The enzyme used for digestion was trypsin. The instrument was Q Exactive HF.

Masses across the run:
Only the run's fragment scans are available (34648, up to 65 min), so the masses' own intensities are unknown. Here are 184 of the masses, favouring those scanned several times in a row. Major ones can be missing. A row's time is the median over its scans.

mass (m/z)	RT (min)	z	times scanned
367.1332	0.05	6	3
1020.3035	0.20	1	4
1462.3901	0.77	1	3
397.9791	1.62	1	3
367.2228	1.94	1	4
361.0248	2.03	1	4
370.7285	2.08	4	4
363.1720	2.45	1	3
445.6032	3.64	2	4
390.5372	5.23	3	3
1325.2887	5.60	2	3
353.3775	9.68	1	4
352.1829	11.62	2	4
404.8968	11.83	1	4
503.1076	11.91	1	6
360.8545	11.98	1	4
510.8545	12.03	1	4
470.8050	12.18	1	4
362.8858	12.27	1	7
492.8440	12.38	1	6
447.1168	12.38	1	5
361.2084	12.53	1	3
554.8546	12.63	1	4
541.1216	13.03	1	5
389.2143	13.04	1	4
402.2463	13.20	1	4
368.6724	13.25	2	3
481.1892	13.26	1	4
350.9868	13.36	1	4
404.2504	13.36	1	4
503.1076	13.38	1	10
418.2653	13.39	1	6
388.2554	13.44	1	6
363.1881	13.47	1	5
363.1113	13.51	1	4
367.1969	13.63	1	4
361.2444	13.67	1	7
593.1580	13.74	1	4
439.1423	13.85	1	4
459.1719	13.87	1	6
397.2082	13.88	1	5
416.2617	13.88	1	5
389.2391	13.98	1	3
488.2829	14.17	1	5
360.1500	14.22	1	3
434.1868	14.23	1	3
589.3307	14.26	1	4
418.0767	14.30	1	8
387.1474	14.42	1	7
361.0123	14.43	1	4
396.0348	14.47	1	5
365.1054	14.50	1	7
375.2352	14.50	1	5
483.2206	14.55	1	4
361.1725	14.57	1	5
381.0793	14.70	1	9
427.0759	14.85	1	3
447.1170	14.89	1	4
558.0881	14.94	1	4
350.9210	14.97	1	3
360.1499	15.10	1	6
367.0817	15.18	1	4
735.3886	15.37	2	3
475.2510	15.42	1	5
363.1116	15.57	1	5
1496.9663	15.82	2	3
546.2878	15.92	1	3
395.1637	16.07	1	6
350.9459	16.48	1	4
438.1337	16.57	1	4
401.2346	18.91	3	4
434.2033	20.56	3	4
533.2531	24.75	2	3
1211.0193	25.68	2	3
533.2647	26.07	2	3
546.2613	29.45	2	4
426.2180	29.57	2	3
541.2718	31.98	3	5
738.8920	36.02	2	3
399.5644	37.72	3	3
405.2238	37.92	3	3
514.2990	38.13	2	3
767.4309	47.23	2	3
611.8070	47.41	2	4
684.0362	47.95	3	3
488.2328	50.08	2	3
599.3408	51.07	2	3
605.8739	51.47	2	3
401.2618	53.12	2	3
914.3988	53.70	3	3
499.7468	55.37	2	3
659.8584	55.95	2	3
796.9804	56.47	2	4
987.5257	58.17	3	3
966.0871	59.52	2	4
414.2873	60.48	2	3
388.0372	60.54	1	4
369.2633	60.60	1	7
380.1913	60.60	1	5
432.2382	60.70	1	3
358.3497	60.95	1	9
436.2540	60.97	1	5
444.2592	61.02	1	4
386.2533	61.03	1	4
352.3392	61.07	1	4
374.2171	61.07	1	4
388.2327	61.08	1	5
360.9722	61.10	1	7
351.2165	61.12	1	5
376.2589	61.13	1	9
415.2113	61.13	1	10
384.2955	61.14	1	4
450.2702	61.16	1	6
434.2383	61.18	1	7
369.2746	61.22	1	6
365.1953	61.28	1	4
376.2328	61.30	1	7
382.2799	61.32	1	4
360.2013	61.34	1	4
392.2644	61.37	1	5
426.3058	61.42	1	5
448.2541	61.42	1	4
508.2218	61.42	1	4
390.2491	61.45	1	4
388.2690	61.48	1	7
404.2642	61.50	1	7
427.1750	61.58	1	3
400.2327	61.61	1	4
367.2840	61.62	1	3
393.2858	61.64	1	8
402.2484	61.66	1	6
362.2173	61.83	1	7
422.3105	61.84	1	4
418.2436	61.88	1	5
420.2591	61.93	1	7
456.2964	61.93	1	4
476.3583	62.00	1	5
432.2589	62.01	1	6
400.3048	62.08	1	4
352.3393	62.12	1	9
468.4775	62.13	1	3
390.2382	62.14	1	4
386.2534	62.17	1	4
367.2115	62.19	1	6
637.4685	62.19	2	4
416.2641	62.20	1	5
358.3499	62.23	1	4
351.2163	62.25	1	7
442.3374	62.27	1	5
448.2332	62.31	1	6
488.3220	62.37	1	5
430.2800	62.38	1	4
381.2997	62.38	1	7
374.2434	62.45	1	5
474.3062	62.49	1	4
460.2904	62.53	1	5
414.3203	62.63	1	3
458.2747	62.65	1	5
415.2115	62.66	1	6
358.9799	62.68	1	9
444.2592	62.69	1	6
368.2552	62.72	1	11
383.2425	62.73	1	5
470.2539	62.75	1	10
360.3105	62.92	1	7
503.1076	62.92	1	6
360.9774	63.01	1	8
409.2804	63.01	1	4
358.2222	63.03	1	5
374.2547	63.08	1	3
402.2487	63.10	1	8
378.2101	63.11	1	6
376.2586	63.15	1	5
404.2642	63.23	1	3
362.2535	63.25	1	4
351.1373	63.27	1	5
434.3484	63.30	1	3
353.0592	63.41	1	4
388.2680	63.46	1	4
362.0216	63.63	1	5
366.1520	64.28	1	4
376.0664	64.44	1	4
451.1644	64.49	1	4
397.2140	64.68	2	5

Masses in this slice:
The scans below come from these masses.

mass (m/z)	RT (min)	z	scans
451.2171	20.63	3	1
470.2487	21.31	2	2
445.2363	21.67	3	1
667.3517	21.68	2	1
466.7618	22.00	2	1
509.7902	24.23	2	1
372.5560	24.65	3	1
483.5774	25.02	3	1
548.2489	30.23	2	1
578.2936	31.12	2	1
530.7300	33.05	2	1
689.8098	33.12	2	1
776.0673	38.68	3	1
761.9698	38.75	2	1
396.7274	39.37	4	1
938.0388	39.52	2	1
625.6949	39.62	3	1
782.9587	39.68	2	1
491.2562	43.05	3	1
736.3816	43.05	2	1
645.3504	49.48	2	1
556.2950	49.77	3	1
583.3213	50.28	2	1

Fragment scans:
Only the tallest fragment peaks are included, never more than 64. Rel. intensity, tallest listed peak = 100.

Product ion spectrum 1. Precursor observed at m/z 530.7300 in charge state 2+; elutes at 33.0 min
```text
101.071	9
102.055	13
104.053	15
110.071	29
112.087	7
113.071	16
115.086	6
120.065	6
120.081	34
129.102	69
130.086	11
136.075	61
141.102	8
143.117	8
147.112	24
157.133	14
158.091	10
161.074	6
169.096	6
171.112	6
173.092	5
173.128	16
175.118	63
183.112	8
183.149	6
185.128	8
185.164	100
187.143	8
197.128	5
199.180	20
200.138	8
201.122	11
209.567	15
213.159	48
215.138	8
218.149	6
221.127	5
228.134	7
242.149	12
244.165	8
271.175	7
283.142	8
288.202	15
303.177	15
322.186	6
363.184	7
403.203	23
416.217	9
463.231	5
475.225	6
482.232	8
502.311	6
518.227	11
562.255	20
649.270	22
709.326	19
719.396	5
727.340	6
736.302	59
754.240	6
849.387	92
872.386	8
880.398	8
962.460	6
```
Identified fragments:
Imm-M 104.053
Imm-R-NH3 112.087
Imm-F 120.081
Imm-Y 136.075
y1-NH3 158.091
a2 161.074
y1 175.118
y3 303.177
y5 475.225
y6 562.255
y7 709.326
y8 872.386
Matches:
- GMYFSGDGAR - 99%

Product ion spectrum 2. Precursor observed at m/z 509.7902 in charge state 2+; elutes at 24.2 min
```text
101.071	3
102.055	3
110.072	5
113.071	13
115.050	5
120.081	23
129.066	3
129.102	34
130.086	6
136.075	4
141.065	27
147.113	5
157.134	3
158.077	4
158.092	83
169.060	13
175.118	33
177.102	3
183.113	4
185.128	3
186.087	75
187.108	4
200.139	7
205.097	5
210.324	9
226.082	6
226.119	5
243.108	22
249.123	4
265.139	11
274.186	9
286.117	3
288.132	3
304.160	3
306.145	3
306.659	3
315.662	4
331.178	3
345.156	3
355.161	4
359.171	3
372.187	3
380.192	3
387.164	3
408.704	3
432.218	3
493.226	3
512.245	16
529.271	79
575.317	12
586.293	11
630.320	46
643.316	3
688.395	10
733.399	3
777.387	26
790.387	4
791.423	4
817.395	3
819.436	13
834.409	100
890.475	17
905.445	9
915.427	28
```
Identified fragments:
Imm-E 102.055
y1-NH3 158.092
y1 175.118
b2-NH3 183.113
b2 200.139
y2 274.186
b3 331.178
y5 575.317
y6 688.395
y7 819.436
y8 890.475
Matches:
- KAMITAEVR - 99%
Likely interfering peptide: NAGFTPQER/2 at m/z 510.25, with b2 186.087, b3 243.108, y2 304.160, y3 432.218, y4 529.271, y5 630.320, y6 777.387, y7 834.409, y8 905.445

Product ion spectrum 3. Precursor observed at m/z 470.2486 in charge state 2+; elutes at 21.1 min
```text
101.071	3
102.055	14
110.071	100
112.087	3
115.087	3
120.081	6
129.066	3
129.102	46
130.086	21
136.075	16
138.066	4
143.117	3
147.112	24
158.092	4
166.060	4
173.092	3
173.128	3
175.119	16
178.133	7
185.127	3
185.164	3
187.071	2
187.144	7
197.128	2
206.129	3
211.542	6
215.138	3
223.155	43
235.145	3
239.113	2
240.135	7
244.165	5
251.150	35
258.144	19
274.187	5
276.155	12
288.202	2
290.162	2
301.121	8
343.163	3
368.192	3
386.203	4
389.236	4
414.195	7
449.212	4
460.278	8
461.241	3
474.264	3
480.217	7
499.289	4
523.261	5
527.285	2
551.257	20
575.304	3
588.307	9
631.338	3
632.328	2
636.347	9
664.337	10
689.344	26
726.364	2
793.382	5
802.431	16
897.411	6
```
Identified fragments:
Imm-E 102.055
Imm-H 110.071
y1-H2O 129.102
y1-NH3 130.086
y1 147.112
internal-AL 185.127
internal-DA 187.071
a2 223.155
b2 251.150
y2-H2O 258.144
y2 276.155
b3-H2O 290.162
internal-IGGD 343.163
y3 389.236
y4 460.278
prec-H2O++ 461.241
b5 480.217
a6 523.261
b6 551.257
y5 575.304
y6 632.328
a7 636.347
b7 664.337
y7 689.344
b8 793.382
y8 802.431
Matches:
- HIGGDALEK - 99%

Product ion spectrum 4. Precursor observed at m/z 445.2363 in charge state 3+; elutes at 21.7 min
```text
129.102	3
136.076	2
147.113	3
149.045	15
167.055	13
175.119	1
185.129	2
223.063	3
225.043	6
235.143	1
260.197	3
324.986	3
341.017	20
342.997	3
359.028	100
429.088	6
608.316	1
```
Identified fragments:
y1-H2O 129.102
y1 147.113
Matches:
- LSDAGDKIASQTK - 60%

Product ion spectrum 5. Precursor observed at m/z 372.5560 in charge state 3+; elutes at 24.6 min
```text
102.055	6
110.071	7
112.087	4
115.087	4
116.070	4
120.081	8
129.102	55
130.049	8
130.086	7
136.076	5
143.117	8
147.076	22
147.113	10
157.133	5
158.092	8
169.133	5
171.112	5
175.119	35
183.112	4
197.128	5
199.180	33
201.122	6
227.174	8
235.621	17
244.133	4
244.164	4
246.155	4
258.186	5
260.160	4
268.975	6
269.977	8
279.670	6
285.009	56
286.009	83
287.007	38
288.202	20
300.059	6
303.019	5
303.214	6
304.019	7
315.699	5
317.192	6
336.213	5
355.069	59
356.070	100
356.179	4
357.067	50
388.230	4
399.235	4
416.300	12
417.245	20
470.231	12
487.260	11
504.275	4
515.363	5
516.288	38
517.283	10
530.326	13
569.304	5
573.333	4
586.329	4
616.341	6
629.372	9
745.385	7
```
Identified fragments:
Imm-E 102.055
Imm-R-NH3 112.087
y1-NH3 158.092
y1 175.119
b4-NH3++ 235.621
b4++ 244.133
y2 288.202
y3-H2O 399.235
y3 417.245
b4-NH3 470.231
b4 487.260
y4 530.326
b5-NH3 569.304
b5 586.329
Matches:
- KRSDVLEIR - 99%

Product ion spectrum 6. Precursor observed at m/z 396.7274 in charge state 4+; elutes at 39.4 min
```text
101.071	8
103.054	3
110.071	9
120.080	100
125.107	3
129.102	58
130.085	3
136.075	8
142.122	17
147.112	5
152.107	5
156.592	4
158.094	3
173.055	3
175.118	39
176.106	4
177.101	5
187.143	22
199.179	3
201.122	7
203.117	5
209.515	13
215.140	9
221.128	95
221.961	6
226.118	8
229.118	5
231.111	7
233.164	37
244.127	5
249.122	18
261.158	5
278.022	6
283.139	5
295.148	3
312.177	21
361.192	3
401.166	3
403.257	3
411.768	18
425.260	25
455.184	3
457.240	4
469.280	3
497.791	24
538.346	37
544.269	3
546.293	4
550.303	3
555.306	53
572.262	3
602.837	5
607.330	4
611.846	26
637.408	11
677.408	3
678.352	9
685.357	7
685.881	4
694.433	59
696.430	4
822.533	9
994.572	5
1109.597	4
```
Identified fragments:
Imm-H 110.071
Imm-F 120.080
y2++ 156.592
y1-NH3 158.094
internal-DG 173.055
y1 175.118
a2 187.143
internal-ID-CO 201.122
b2 215.140
internal-TF-CO 221.128
internal-ID 229.118
internal-TF-H2O 231.111
internal-FI-CO 233.164
internal-DK 244.127
internal-TF 249.122
internal-FI 261.158
y2-NH3 295.148
y2 312.177
internal-IDGD 401.166
y7-NH3++ 403.257
y7++ 411.768
y3 425.260
y8++ 469.280
y9++ 497.791
y4 538.346
y10++ 555.306
y11-H2O++ 602.837
y11++ 611.846
y5 637.408
y6-NH3 677.408
y6 694.433
y7 822.533
y9 994.572
y10 1109.597
Matches:
- ITFIDGDKGVLLHR - 99%

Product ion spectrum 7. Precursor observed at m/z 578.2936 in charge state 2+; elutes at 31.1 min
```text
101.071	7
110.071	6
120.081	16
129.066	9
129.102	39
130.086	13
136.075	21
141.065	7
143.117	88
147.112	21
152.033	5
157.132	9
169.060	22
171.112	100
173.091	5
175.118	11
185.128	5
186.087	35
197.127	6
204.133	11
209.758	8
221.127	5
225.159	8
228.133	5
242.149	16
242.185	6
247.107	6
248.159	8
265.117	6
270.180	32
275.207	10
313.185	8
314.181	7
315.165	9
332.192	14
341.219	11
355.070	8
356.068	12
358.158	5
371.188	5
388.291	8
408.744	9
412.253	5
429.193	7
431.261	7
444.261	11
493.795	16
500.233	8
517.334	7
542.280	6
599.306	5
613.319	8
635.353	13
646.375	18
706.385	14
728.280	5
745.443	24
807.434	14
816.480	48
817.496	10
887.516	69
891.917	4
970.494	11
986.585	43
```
Identified fragments:
Imm-Q 101.071
Imm-F 120.081
y1-H2O 129.102
y1-NH3 130.086
Imm-Y 136.075
y1 147.112
b2-NH3 169.060
b2 186.087
y2 204.133
y3-H2O 314.181
y3-NH3 315.165
y3 332.192
y4 431.261
y6 635.353
y7 706.385
y8 807.434
y9 970.494
Matches:
- GQYTAGFVQGK - 99%

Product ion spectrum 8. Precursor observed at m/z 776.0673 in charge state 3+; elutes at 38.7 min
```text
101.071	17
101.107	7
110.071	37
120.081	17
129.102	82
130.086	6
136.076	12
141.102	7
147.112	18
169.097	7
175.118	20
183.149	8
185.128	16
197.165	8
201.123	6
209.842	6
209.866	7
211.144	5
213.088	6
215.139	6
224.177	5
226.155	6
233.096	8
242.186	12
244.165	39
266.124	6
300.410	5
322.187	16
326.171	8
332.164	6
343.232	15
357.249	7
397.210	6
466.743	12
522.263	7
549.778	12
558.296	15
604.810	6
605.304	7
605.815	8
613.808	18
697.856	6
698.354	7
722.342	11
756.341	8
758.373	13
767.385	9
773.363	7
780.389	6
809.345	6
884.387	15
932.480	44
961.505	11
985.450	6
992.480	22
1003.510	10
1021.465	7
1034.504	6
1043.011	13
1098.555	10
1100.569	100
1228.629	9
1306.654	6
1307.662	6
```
Identified fragments: none
Matches: unidentified

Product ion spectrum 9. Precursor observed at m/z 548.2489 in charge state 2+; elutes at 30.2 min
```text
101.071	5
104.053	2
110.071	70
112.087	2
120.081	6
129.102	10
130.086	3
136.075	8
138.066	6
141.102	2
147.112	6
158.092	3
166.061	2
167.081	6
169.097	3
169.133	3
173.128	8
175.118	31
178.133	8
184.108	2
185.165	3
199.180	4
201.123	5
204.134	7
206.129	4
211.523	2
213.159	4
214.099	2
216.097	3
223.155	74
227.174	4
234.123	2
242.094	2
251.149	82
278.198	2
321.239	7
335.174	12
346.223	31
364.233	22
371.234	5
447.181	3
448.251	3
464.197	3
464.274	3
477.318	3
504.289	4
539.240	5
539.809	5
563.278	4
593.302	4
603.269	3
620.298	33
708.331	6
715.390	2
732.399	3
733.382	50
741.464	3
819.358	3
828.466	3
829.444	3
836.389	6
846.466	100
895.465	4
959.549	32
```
Identified fragments:
a1 101.071
Imm-M 104.053
Imm-R-NH3 112.087
Imm-F 120.081
y1-NH3 158.092
y1 175.118
b2-H2O 242.094
prec-H2O++ 539.240
y5 593.302
y6 708.331
y7-NH3 819.358
y7 836.389
Matches:
- QMQDEFAAR - 90%
Likely interfering peptide: HLIIGVSSDR/2 at m/z 548.81, with b2 251.149, b3 364.233, b4 477.318, y5 563.278, y6 620.298, y7 733.382, y8 846.466, y9 959.549

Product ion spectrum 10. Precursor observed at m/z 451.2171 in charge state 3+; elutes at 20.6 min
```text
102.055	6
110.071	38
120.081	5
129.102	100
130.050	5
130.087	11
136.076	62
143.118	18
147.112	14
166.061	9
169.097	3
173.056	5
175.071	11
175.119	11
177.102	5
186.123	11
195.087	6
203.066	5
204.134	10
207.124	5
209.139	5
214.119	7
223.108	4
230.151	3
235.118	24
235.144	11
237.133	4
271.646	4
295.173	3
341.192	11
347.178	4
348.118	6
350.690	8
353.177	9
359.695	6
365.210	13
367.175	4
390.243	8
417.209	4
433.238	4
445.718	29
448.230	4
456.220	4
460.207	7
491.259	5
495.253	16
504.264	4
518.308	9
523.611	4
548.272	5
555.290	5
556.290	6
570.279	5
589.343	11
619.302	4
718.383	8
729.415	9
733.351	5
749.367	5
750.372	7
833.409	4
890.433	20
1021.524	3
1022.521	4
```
Identified fragments:
Imm-E 102.055
Imm-H 110.071
Imm-F 120.081
y1-H2O 129.102
y1-NH3 130.087
Imm-Y 136.076
y1 147.112
b5++ 367.175
y5 433.238
y9-H2O++ 456.220
b7++ 460.207
y6 548.272
b4 570.279
y7 619.302
b5 733.351
Matches:
- HREFYADAGSAK - 90%

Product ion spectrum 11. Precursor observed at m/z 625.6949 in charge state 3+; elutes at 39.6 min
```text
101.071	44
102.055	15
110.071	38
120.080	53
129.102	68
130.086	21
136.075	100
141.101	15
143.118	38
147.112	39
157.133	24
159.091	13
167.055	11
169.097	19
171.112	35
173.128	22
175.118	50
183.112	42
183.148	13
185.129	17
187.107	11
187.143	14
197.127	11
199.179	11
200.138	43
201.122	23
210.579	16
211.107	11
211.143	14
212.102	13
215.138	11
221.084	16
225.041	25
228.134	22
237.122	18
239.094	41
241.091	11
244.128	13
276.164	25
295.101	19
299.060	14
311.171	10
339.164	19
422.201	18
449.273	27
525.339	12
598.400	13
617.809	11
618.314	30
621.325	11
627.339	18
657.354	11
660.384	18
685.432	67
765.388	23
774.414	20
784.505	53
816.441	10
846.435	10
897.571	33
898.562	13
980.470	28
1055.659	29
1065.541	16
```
Identified fragments:
a1 101.071
y1-H2O 129.102
y1-NH3 130.086
Imm-Y 136.075
y1 147.112
a2 200.138
b2-NH3 211.107
b2 228.134
b3-NH3 339.164
y5 598.400
b6 657.354
y12++ 660.384
y6 685.432
y7 784.505
y10 1055.659
Matches:
- QVQTVTYGTLVSVRPVK - 99%

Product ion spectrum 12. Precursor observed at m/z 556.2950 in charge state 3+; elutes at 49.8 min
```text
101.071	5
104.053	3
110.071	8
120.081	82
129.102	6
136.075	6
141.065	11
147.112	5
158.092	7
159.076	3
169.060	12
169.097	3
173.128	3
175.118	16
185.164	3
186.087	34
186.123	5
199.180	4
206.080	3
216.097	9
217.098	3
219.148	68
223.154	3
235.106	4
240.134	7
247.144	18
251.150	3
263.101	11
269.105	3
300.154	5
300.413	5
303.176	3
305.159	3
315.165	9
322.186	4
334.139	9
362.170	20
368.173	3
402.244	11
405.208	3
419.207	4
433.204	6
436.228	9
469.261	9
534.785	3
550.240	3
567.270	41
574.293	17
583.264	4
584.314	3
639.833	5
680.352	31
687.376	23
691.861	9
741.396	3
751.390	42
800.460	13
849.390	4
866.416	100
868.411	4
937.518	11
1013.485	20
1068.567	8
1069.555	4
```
Identified fragments:
Imm-Q 101.071
Imm-M 104.053
Imm-H 110.071
a2 158.092
b2-NH3 169.060
y1 175.118
b2 186.087
y3 303.176
internal-VSQ 315.165
internal-VMH 368.173
y4 402.244
y9++ 469.261
y10++ 534.785
y6 574.293
y11++ 584.314
y12-NH3++ 639.833
y7 687.376
y13++ 691.861
y14++ 741.396
y8 800.460
y9 937.518
y10 1068.567
Matches:
- ANVSQVMHIIGDVAGR - 99%
Likely interfering peptide: VFDAIMNFR/2 at m/z 556.78, with b2 247.144, y2 322.186, b3 362.170, b4 433.204, y3 436.228, y4 567.270, y5 680.352, y6 751.390, y7 866.416, y8 1013.485

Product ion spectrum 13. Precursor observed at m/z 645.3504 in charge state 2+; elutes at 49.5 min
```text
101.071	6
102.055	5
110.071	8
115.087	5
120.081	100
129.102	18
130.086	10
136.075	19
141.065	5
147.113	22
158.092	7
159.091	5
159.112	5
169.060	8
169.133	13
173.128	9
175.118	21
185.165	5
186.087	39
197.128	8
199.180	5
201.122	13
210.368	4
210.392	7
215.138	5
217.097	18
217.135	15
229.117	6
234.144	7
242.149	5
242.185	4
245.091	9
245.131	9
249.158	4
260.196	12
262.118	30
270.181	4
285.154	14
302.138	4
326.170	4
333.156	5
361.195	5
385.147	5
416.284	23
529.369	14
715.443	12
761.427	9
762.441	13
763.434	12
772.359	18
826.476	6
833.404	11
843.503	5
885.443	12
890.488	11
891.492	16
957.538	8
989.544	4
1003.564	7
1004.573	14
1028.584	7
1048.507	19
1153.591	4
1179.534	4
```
Identified fragments:
Imm-Q 101.071
Imm-F 120.081
y1-H2O 129.102
y1-NH3 130.086
y1 147.113
Imm-W 159.091
y2-H2O 242.185
b2-NH3 245.091
y2 260.196
b2 262.118
internal-IGV 270.181
b3 333.156
y4 416.284
y5 529.369
y6 715.443
y7-NH3 826.476
y7 843.503
y8 957.538
y9 1028.584
Matches:
- FNANQWIGVIK - 90%

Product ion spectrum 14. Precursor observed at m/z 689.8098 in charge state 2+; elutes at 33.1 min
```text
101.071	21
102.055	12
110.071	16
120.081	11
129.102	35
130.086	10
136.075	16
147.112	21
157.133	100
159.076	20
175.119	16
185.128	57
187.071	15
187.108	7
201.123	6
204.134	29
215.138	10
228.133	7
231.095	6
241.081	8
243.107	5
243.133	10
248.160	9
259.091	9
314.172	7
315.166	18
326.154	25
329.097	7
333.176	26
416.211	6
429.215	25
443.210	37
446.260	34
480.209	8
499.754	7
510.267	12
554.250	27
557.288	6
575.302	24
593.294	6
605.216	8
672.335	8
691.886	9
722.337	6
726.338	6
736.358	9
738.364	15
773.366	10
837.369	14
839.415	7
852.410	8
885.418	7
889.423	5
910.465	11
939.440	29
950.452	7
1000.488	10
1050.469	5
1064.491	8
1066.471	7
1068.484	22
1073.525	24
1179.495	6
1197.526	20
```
Identified fragments:
Imm-Q 101.071
Imm-E 102.055
y1-H2O 129.102
y1-NH3 130.086
y1 147.112
a2 159.076
b2 187.071
y3-H2O 315.166
y3 333.176
y4-CH4SO 416.211
y4 480.209
y5 593.294
y6 722.337
y7-CH4SO 773.366
y7 837.369
y8 950.452
y9-CH4SO 1000.488
y9 1064.491
Matches:
- DAQNLDELM[+15.9949]GEK - 98%

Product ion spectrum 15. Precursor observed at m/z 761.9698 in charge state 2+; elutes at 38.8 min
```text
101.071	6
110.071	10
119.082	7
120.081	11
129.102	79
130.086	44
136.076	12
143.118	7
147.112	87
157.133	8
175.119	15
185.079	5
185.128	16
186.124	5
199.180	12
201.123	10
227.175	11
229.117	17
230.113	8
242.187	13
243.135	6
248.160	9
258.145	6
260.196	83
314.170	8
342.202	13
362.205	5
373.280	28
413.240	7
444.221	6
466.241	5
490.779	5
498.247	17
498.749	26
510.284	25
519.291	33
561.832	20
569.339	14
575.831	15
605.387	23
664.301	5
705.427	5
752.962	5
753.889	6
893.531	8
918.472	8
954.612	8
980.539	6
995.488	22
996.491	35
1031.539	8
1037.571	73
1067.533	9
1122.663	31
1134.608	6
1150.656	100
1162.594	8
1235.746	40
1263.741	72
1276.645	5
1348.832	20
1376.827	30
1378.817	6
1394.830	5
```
Identified fragments:
Imm-Q 101.071
y1-H2O 129.102
y1-NH3 130.086
y1 147.112
a2 157.133
b2 185.128
internal-II-CO 199.180
internal-EV-CO 201.123
internal-II 227.175
internal-EV 229.117
y2-H2O 242.187
internal-SGI 258.145
y2 260.196
b3 314.170
y3 373.280
b4 413.240
b9++ 490.779
b10-H2O++ 510.284
b10++ 519.291
b5 569.339
b11++ 575.831
y11++ 605.387
y13++ 705.427
prec-H2O++ 752.962
b10 1037.571
a11 1122.663
b11 1150.656
a12 1235.746
b12 1263.741
a13 1348.832
b13 1376.827
Matches:
- IAEVRPQVSGIILK - 99%

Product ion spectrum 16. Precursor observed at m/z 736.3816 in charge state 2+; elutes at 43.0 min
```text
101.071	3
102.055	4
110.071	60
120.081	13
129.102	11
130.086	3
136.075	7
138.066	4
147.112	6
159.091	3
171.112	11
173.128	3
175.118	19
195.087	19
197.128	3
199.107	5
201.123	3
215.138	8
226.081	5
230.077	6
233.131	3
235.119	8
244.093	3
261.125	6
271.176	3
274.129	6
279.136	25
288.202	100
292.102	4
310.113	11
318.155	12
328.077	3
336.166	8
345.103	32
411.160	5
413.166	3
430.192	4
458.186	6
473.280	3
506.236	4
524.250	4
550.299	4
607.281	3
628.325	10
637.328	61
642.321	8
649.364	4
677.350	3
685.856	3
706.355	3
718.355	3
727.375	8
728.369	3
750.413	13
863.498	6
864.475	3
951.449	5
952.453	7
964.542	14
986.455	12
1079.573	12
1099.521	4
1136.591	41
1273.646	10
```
Identified fragments:
Imm-H 110.071
Imm-F 120.081
a2 171.112
internal-TV-CO 173.128
y1 175.118
internal-HG 195.087
internal-TI-H2O 197.128
b2 199.107
internal-TV 201.123
internal-TI 215.138
internal-PH 235.119
y2-NH3 271.176
y2 288.202
internal-HGD 310.113
b3-H2O 318.155
b3 336.166
internal-HGDT 411.160
y4 550.299
y11-H2O++ 628.325
y11++ 637.328
y5 649.364
y12++ 685.856
prec-H2O++ 727.375
y6 750.413
y7 863.498
y8 964.542
y9 1079.573
y10 1136.591
y11 1273.646
Matches:
- TPHGDTITVFDLR - 99%

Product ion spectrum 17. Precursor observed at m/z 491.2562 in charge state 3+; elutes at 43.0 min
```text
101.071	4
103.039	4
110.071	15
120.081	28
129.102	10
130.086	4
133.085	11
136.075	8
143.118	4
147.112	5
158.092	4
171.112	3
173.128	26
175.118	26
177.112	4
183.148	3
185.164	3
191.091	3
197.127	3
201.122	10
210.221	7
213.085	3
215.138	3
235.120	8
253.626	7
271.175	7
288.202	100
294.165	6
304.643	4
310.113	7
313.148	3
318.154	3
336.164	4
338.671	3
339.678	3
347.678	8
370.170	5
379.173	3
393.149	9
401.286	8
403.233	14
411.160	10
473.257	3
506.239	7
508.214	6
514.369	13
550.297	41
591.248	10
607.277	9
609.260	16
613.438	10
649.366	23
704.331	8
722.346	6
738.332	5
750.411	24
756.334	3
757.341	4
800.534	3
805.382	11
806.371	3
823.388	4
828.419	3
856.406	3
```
The same neutral mass as scan 16, in a different charge state and at about the same time. The peaks in common include that scan's b3, y1, y2, y4, y5 and y6.
Identified fragments:
Imm-H 110.071
Imm-F 120.081
y1-NH3 158.092
a2 171.112
internal-TV-CO 173.128
y1 175.118
internal-TI-H2O 197.127
internal-TV 201.122
internal-TI 215.138
internal-PH 235.120
y2-NH3 271.175
y2 288.202
internal-HGD 310.113
b3-H2O 318.154
b3 336.164
y3 403.233
internal-HGDT 411.160
b5 508.214
y4 550.297
b6-H2O 591.248
b6 609.260
y5 649.366
b7-H2O 704.331
b7 722.346
y6 750.411
b8-H2O 805.382
b8 823.388
Matches:
- TPHGDTITVFDLR - 99%

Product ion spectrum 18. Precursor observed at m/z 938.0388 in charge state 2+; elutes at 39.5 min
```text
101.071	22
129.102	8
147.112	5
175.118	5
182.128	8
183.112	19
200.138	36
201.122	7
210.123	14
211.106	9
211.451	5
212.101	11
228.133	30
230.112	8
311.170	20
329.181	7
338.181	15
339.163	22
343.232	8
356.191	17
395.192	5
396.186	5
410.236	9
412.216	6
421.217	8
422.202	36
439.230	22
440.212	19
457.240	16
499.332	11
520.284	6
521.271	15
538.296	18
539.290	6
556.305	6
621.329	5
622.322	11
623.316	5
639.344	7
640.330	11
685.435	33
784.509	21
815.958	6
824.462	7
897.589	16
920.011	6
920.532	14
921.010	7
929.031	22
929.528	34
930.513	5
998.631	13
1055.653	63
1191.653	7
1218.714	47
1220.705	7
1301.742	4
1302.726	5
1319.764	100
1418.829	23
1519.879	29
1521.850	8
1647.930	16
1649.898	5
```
The same neutral mass as scan 11, in a different charge state and at about the same time. Recurring here: scan 11's b2, y1, y6 and y10.
Identified fragments:
a1 101.071
y1-H2O 129.102
y1 147.112
internal-TV-H2O 183.112
a2 200.138
internal-TV 201.122
b2-H2O 210.123
b2-NH3 211.106
internal-QT-H2O 212.101
b2 228.133
internal-QT 230.112
internal-VQT-H2O 311.170
internal-VQT 329.181
b3-H2O 338.181
b3-NH3 339.163
y3 343.232
b3 356.191
b4-H2O 439.230
b4-NH3 440.212
b4 457.240
y4 499.332
b5-H2O 538.296
b5 556.305
b6-H2O 639.344
b6-NH3 640.330
y6 685.435
y15-NH3++ 815.958
y8 897.589
prec-H2O++ 929.031
prec-NH3++ 929.528
y9 998.631
y10 1055.653
y11 1218.714
y12-H2O 1301.742
y12-NH3 1302.726
y12 1319.764
y13 1418.829
y14 1519.879
y15 1647.930
Matches:
- QVQTVTYGTLVSVRPVK - 99%

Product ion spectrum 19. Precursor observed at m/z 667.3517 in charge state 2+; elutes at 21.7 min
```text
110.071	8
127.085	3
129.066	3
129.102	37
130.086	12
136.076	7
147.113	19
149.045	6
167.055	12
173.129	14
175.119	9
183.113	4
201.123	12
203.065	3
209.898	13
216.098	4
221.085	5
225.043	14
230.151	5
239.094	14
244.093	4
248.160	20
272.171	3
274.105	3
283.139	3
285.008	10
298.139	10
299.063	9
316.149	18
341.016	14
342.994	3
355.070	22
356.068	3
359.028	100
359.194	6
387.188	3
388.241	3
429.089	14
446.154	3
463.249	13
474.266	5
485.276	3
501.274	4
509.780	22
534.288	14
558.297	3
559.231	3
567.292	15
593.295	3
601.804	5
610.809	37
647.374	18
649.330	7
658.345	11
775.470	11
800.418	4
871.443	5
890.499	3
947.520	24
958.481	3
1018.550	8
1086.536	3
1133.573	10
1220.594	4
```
Identified fragments:
internal-AG 129.066
y1-H2O 129.102
y1-NH3 130.086
y1 147.113
a2 173.129
b2-H2O 183.113
b2 201.123
internal-SD 203.065
internal-SQ 216.098
y2-H2O 230.151
internal-DAG 244.093
y2 248.160
internal-SDA 274.105
b3-H2O 298.139
b3 316.149
y3-NH3 359.194
b4 387.188
y7++ 388.241
y4 463.249
y9++ 474.266
y10-NH3++ 501.274
y10++ 509.780
y5 534.288
y11-H2O++ 558.297
b6 559.231
y11++ 567.292
y12-H2O++ 601.804
y12++ 610.809
y6 647.374
prec-H2O++ 658.345
y7 775.470
b8 800.418
b9 871.443
y8 890.499
y9 947.520
b10 958.481
y10 1018.550
b11 1086.536
y11 1133.573
y12 1220.594
Matches:
- LSDAGDKIASQTK - 99%

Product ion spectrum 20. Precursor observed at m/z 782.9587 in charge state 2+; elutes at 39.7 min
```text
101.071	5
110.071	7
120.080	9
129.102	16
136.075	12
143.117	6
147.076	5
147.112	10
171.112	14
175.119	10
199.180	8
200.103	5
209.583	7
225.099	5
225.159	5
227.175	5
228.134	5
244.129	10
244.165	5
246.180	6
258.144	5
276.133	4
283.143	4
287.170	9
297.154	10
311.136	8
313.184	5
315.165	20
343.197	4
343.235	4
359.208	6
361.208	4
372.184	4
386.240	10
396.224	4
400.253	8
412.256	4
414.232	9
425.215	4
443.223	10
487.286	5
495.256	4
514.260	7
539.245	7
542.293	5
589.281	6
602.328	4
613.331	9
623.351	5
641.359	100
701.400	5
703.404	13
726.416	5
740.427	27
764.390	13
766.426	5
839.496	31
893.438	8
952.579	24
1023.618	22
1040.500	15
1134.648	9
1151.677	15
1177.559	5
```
Identified fragments:
Imm-Q 101.071
y1-H2O 129.102
a2 143.117
y1 147.112
b2 171.112
internal-QA 200.103
internal-VQ 228.134
internal-SGV 244.129
y2 246.180
b3 258.144
a4 287.170
b4-H2O 297.154
internal-QAI 313.184
b4 315.165
y3 343.235
internal-SGVQ 372.184
a5 386.240
b5-H2O 396.224
y4 400.253
internal-VQAI 412.256
b5 414.232
y5 487.286
internal-PGSGPV 495.256
b6 542.293
b7 613.331
y7-H2O 623.351
y7 641.359
b8 726.416
y8 740.427
y9 839.496
y10 952.579
y11 1023.618
y12-NH3 1134.648
y12 1151.677
Matches:
- VASGVQAIVVPGSGPVK - 99%

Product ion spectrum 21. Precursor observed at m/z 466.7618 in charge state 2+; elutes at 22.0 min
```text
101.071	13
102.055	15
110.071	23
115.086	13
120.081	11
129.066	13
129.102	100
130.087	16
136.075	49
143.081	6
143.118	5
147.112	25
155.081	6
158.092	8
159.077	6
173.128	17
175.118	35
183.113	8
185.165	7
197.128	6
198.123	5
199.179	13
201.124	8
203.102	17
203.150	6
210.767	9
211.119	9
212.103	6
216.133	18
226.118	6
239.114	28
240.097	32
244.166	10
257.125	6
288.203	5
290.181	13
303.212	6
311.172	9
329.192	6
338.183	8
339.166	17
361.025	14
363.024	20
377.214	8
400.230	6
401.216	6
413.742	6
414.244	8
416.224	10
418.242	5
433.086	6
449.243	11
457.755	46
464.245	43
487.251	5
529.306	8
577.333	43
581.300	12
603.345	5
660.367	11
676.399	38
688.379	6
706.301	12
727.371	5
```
Identified fragments:
a1 101.071
y1-NH3 158.092
y1 175.118
b2-H2O 239.114
b2-NH3 240.097
b2 257.125
b3-H2O 338.183
b3-NH3 339.166
y3 377.214
prec-H2O++ 457.755
y4 464.245
y5 577.333
y6 676.399
Matches:
- QQVLSTTR - 99%

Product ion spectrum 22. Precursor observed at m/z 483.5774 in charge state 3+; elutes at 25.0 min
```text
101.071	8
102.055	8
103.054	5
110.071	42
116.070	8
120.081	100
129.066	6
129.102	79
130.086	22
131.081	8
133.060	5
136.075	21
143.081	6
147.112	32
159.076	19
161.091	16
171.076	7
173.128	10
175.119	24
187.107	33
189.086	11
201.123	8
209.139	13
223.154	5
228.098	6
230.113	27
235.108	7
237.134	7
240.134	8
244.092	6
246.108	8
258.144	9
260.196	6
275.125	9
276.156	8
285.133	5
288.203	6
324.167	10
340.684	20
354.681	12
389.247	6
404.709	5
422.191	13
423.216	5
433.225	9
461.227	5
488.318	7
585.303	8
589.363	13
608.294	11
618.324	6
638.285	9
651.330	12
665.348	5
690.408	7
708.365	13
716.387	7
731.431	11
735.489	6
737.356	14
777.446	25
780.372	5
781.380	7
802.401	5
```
Identified fragments:
Imm-Q 101.071
Imm-E 102.055
Imm-H 110.071
Imm-F 120.081
y1-H2O 129.102
y1-NH3 130.086
y1 147.112
a2 235.108
y2-H2O 258.144
y2 276.156
b5++ 324.167
y3 423.216
y9-NH3++ 585.303
y10++ 651.330
y5 665.348
y6 802.401
Matches:
- FDQQKHEIFEK - 99%

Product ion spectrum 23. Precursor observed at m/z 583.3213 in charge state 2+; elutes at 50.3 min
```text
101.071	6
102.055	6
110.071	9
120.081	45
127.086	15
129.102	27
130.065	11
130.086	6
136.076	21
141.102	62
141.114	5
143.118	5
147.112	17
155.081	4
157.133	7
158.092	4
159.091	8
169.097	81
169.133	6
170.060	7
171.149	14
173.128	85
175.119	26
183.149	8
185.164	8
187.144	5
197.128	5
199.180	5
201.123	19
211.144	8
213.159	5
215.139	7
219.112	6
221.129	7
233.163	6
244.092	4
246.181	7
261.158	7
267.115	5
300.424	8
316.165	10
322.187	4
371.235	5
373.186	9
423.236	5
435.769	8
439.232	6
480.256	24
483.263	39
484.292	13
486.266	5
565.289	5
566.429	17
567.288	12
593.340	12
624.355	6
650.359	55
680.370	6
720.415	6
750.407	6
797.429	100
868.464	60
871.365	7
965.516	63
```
Identified fragments:
Imm-F 120.081
internal-PA-CO 141.102
y1-NH3 158.092
internal-PA 169.097
a2 173.128
y1 175.119
internal-IP-CO 183.149
b2 201.123
internal-IP 211.144
internal-AF 219.112
internal-PAF 316.165
y2 322.187
internal-PAFG 373.186
y3 423.236
y4 480.256
y9++ 483.263
y5 593.340
y6 650.359
y7 797.429
y8 868.464
y9 965.516
Matches:
- SIPAFGLGTFR - 99%

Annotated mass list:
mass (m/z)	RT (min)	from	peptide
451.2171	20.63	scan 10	HREFYADAGSAK
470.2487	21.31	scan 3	HIGGDALEK
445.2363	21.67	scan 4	LSDAGDKIASQTK (uncertain)
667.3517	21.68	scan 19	LSDAGDKIASQTK
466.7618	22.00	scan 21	QQVLSTTR
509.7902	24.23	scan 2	KAMITAEVR
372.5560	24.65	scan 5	KRSDVLEIR
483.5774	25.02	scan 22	FDQQKHEIFEK
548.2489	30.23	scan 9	QMQDEFAAR
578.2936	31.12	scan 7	GQYTAGFVQGK
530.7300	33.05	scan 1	GMYFSGDGAR
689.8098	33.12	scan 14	DAQNLDELM[+15.9949]GEK
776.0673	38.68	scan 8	not assigned
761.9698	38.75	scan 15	IAEVRPQVSGIILK
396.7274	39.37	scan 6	ITFIDGDKGVLLHR
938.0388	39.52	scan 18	QVQTVTYGTLVSVRPVK
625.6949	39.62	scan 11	QVQTVTYGTLVSVRPVK
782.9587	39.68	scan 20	VASGVQAIVVPGSGPVK
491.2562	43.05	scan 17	TPHGDTITVFDLR
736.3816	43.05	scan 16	TPHGDTITVFDLR
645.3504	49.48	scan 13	FNANQWIGVIK
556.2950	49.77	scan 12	ANVSQVMHIIGDVAGR
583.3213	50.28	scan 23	SIPAFGLGTFR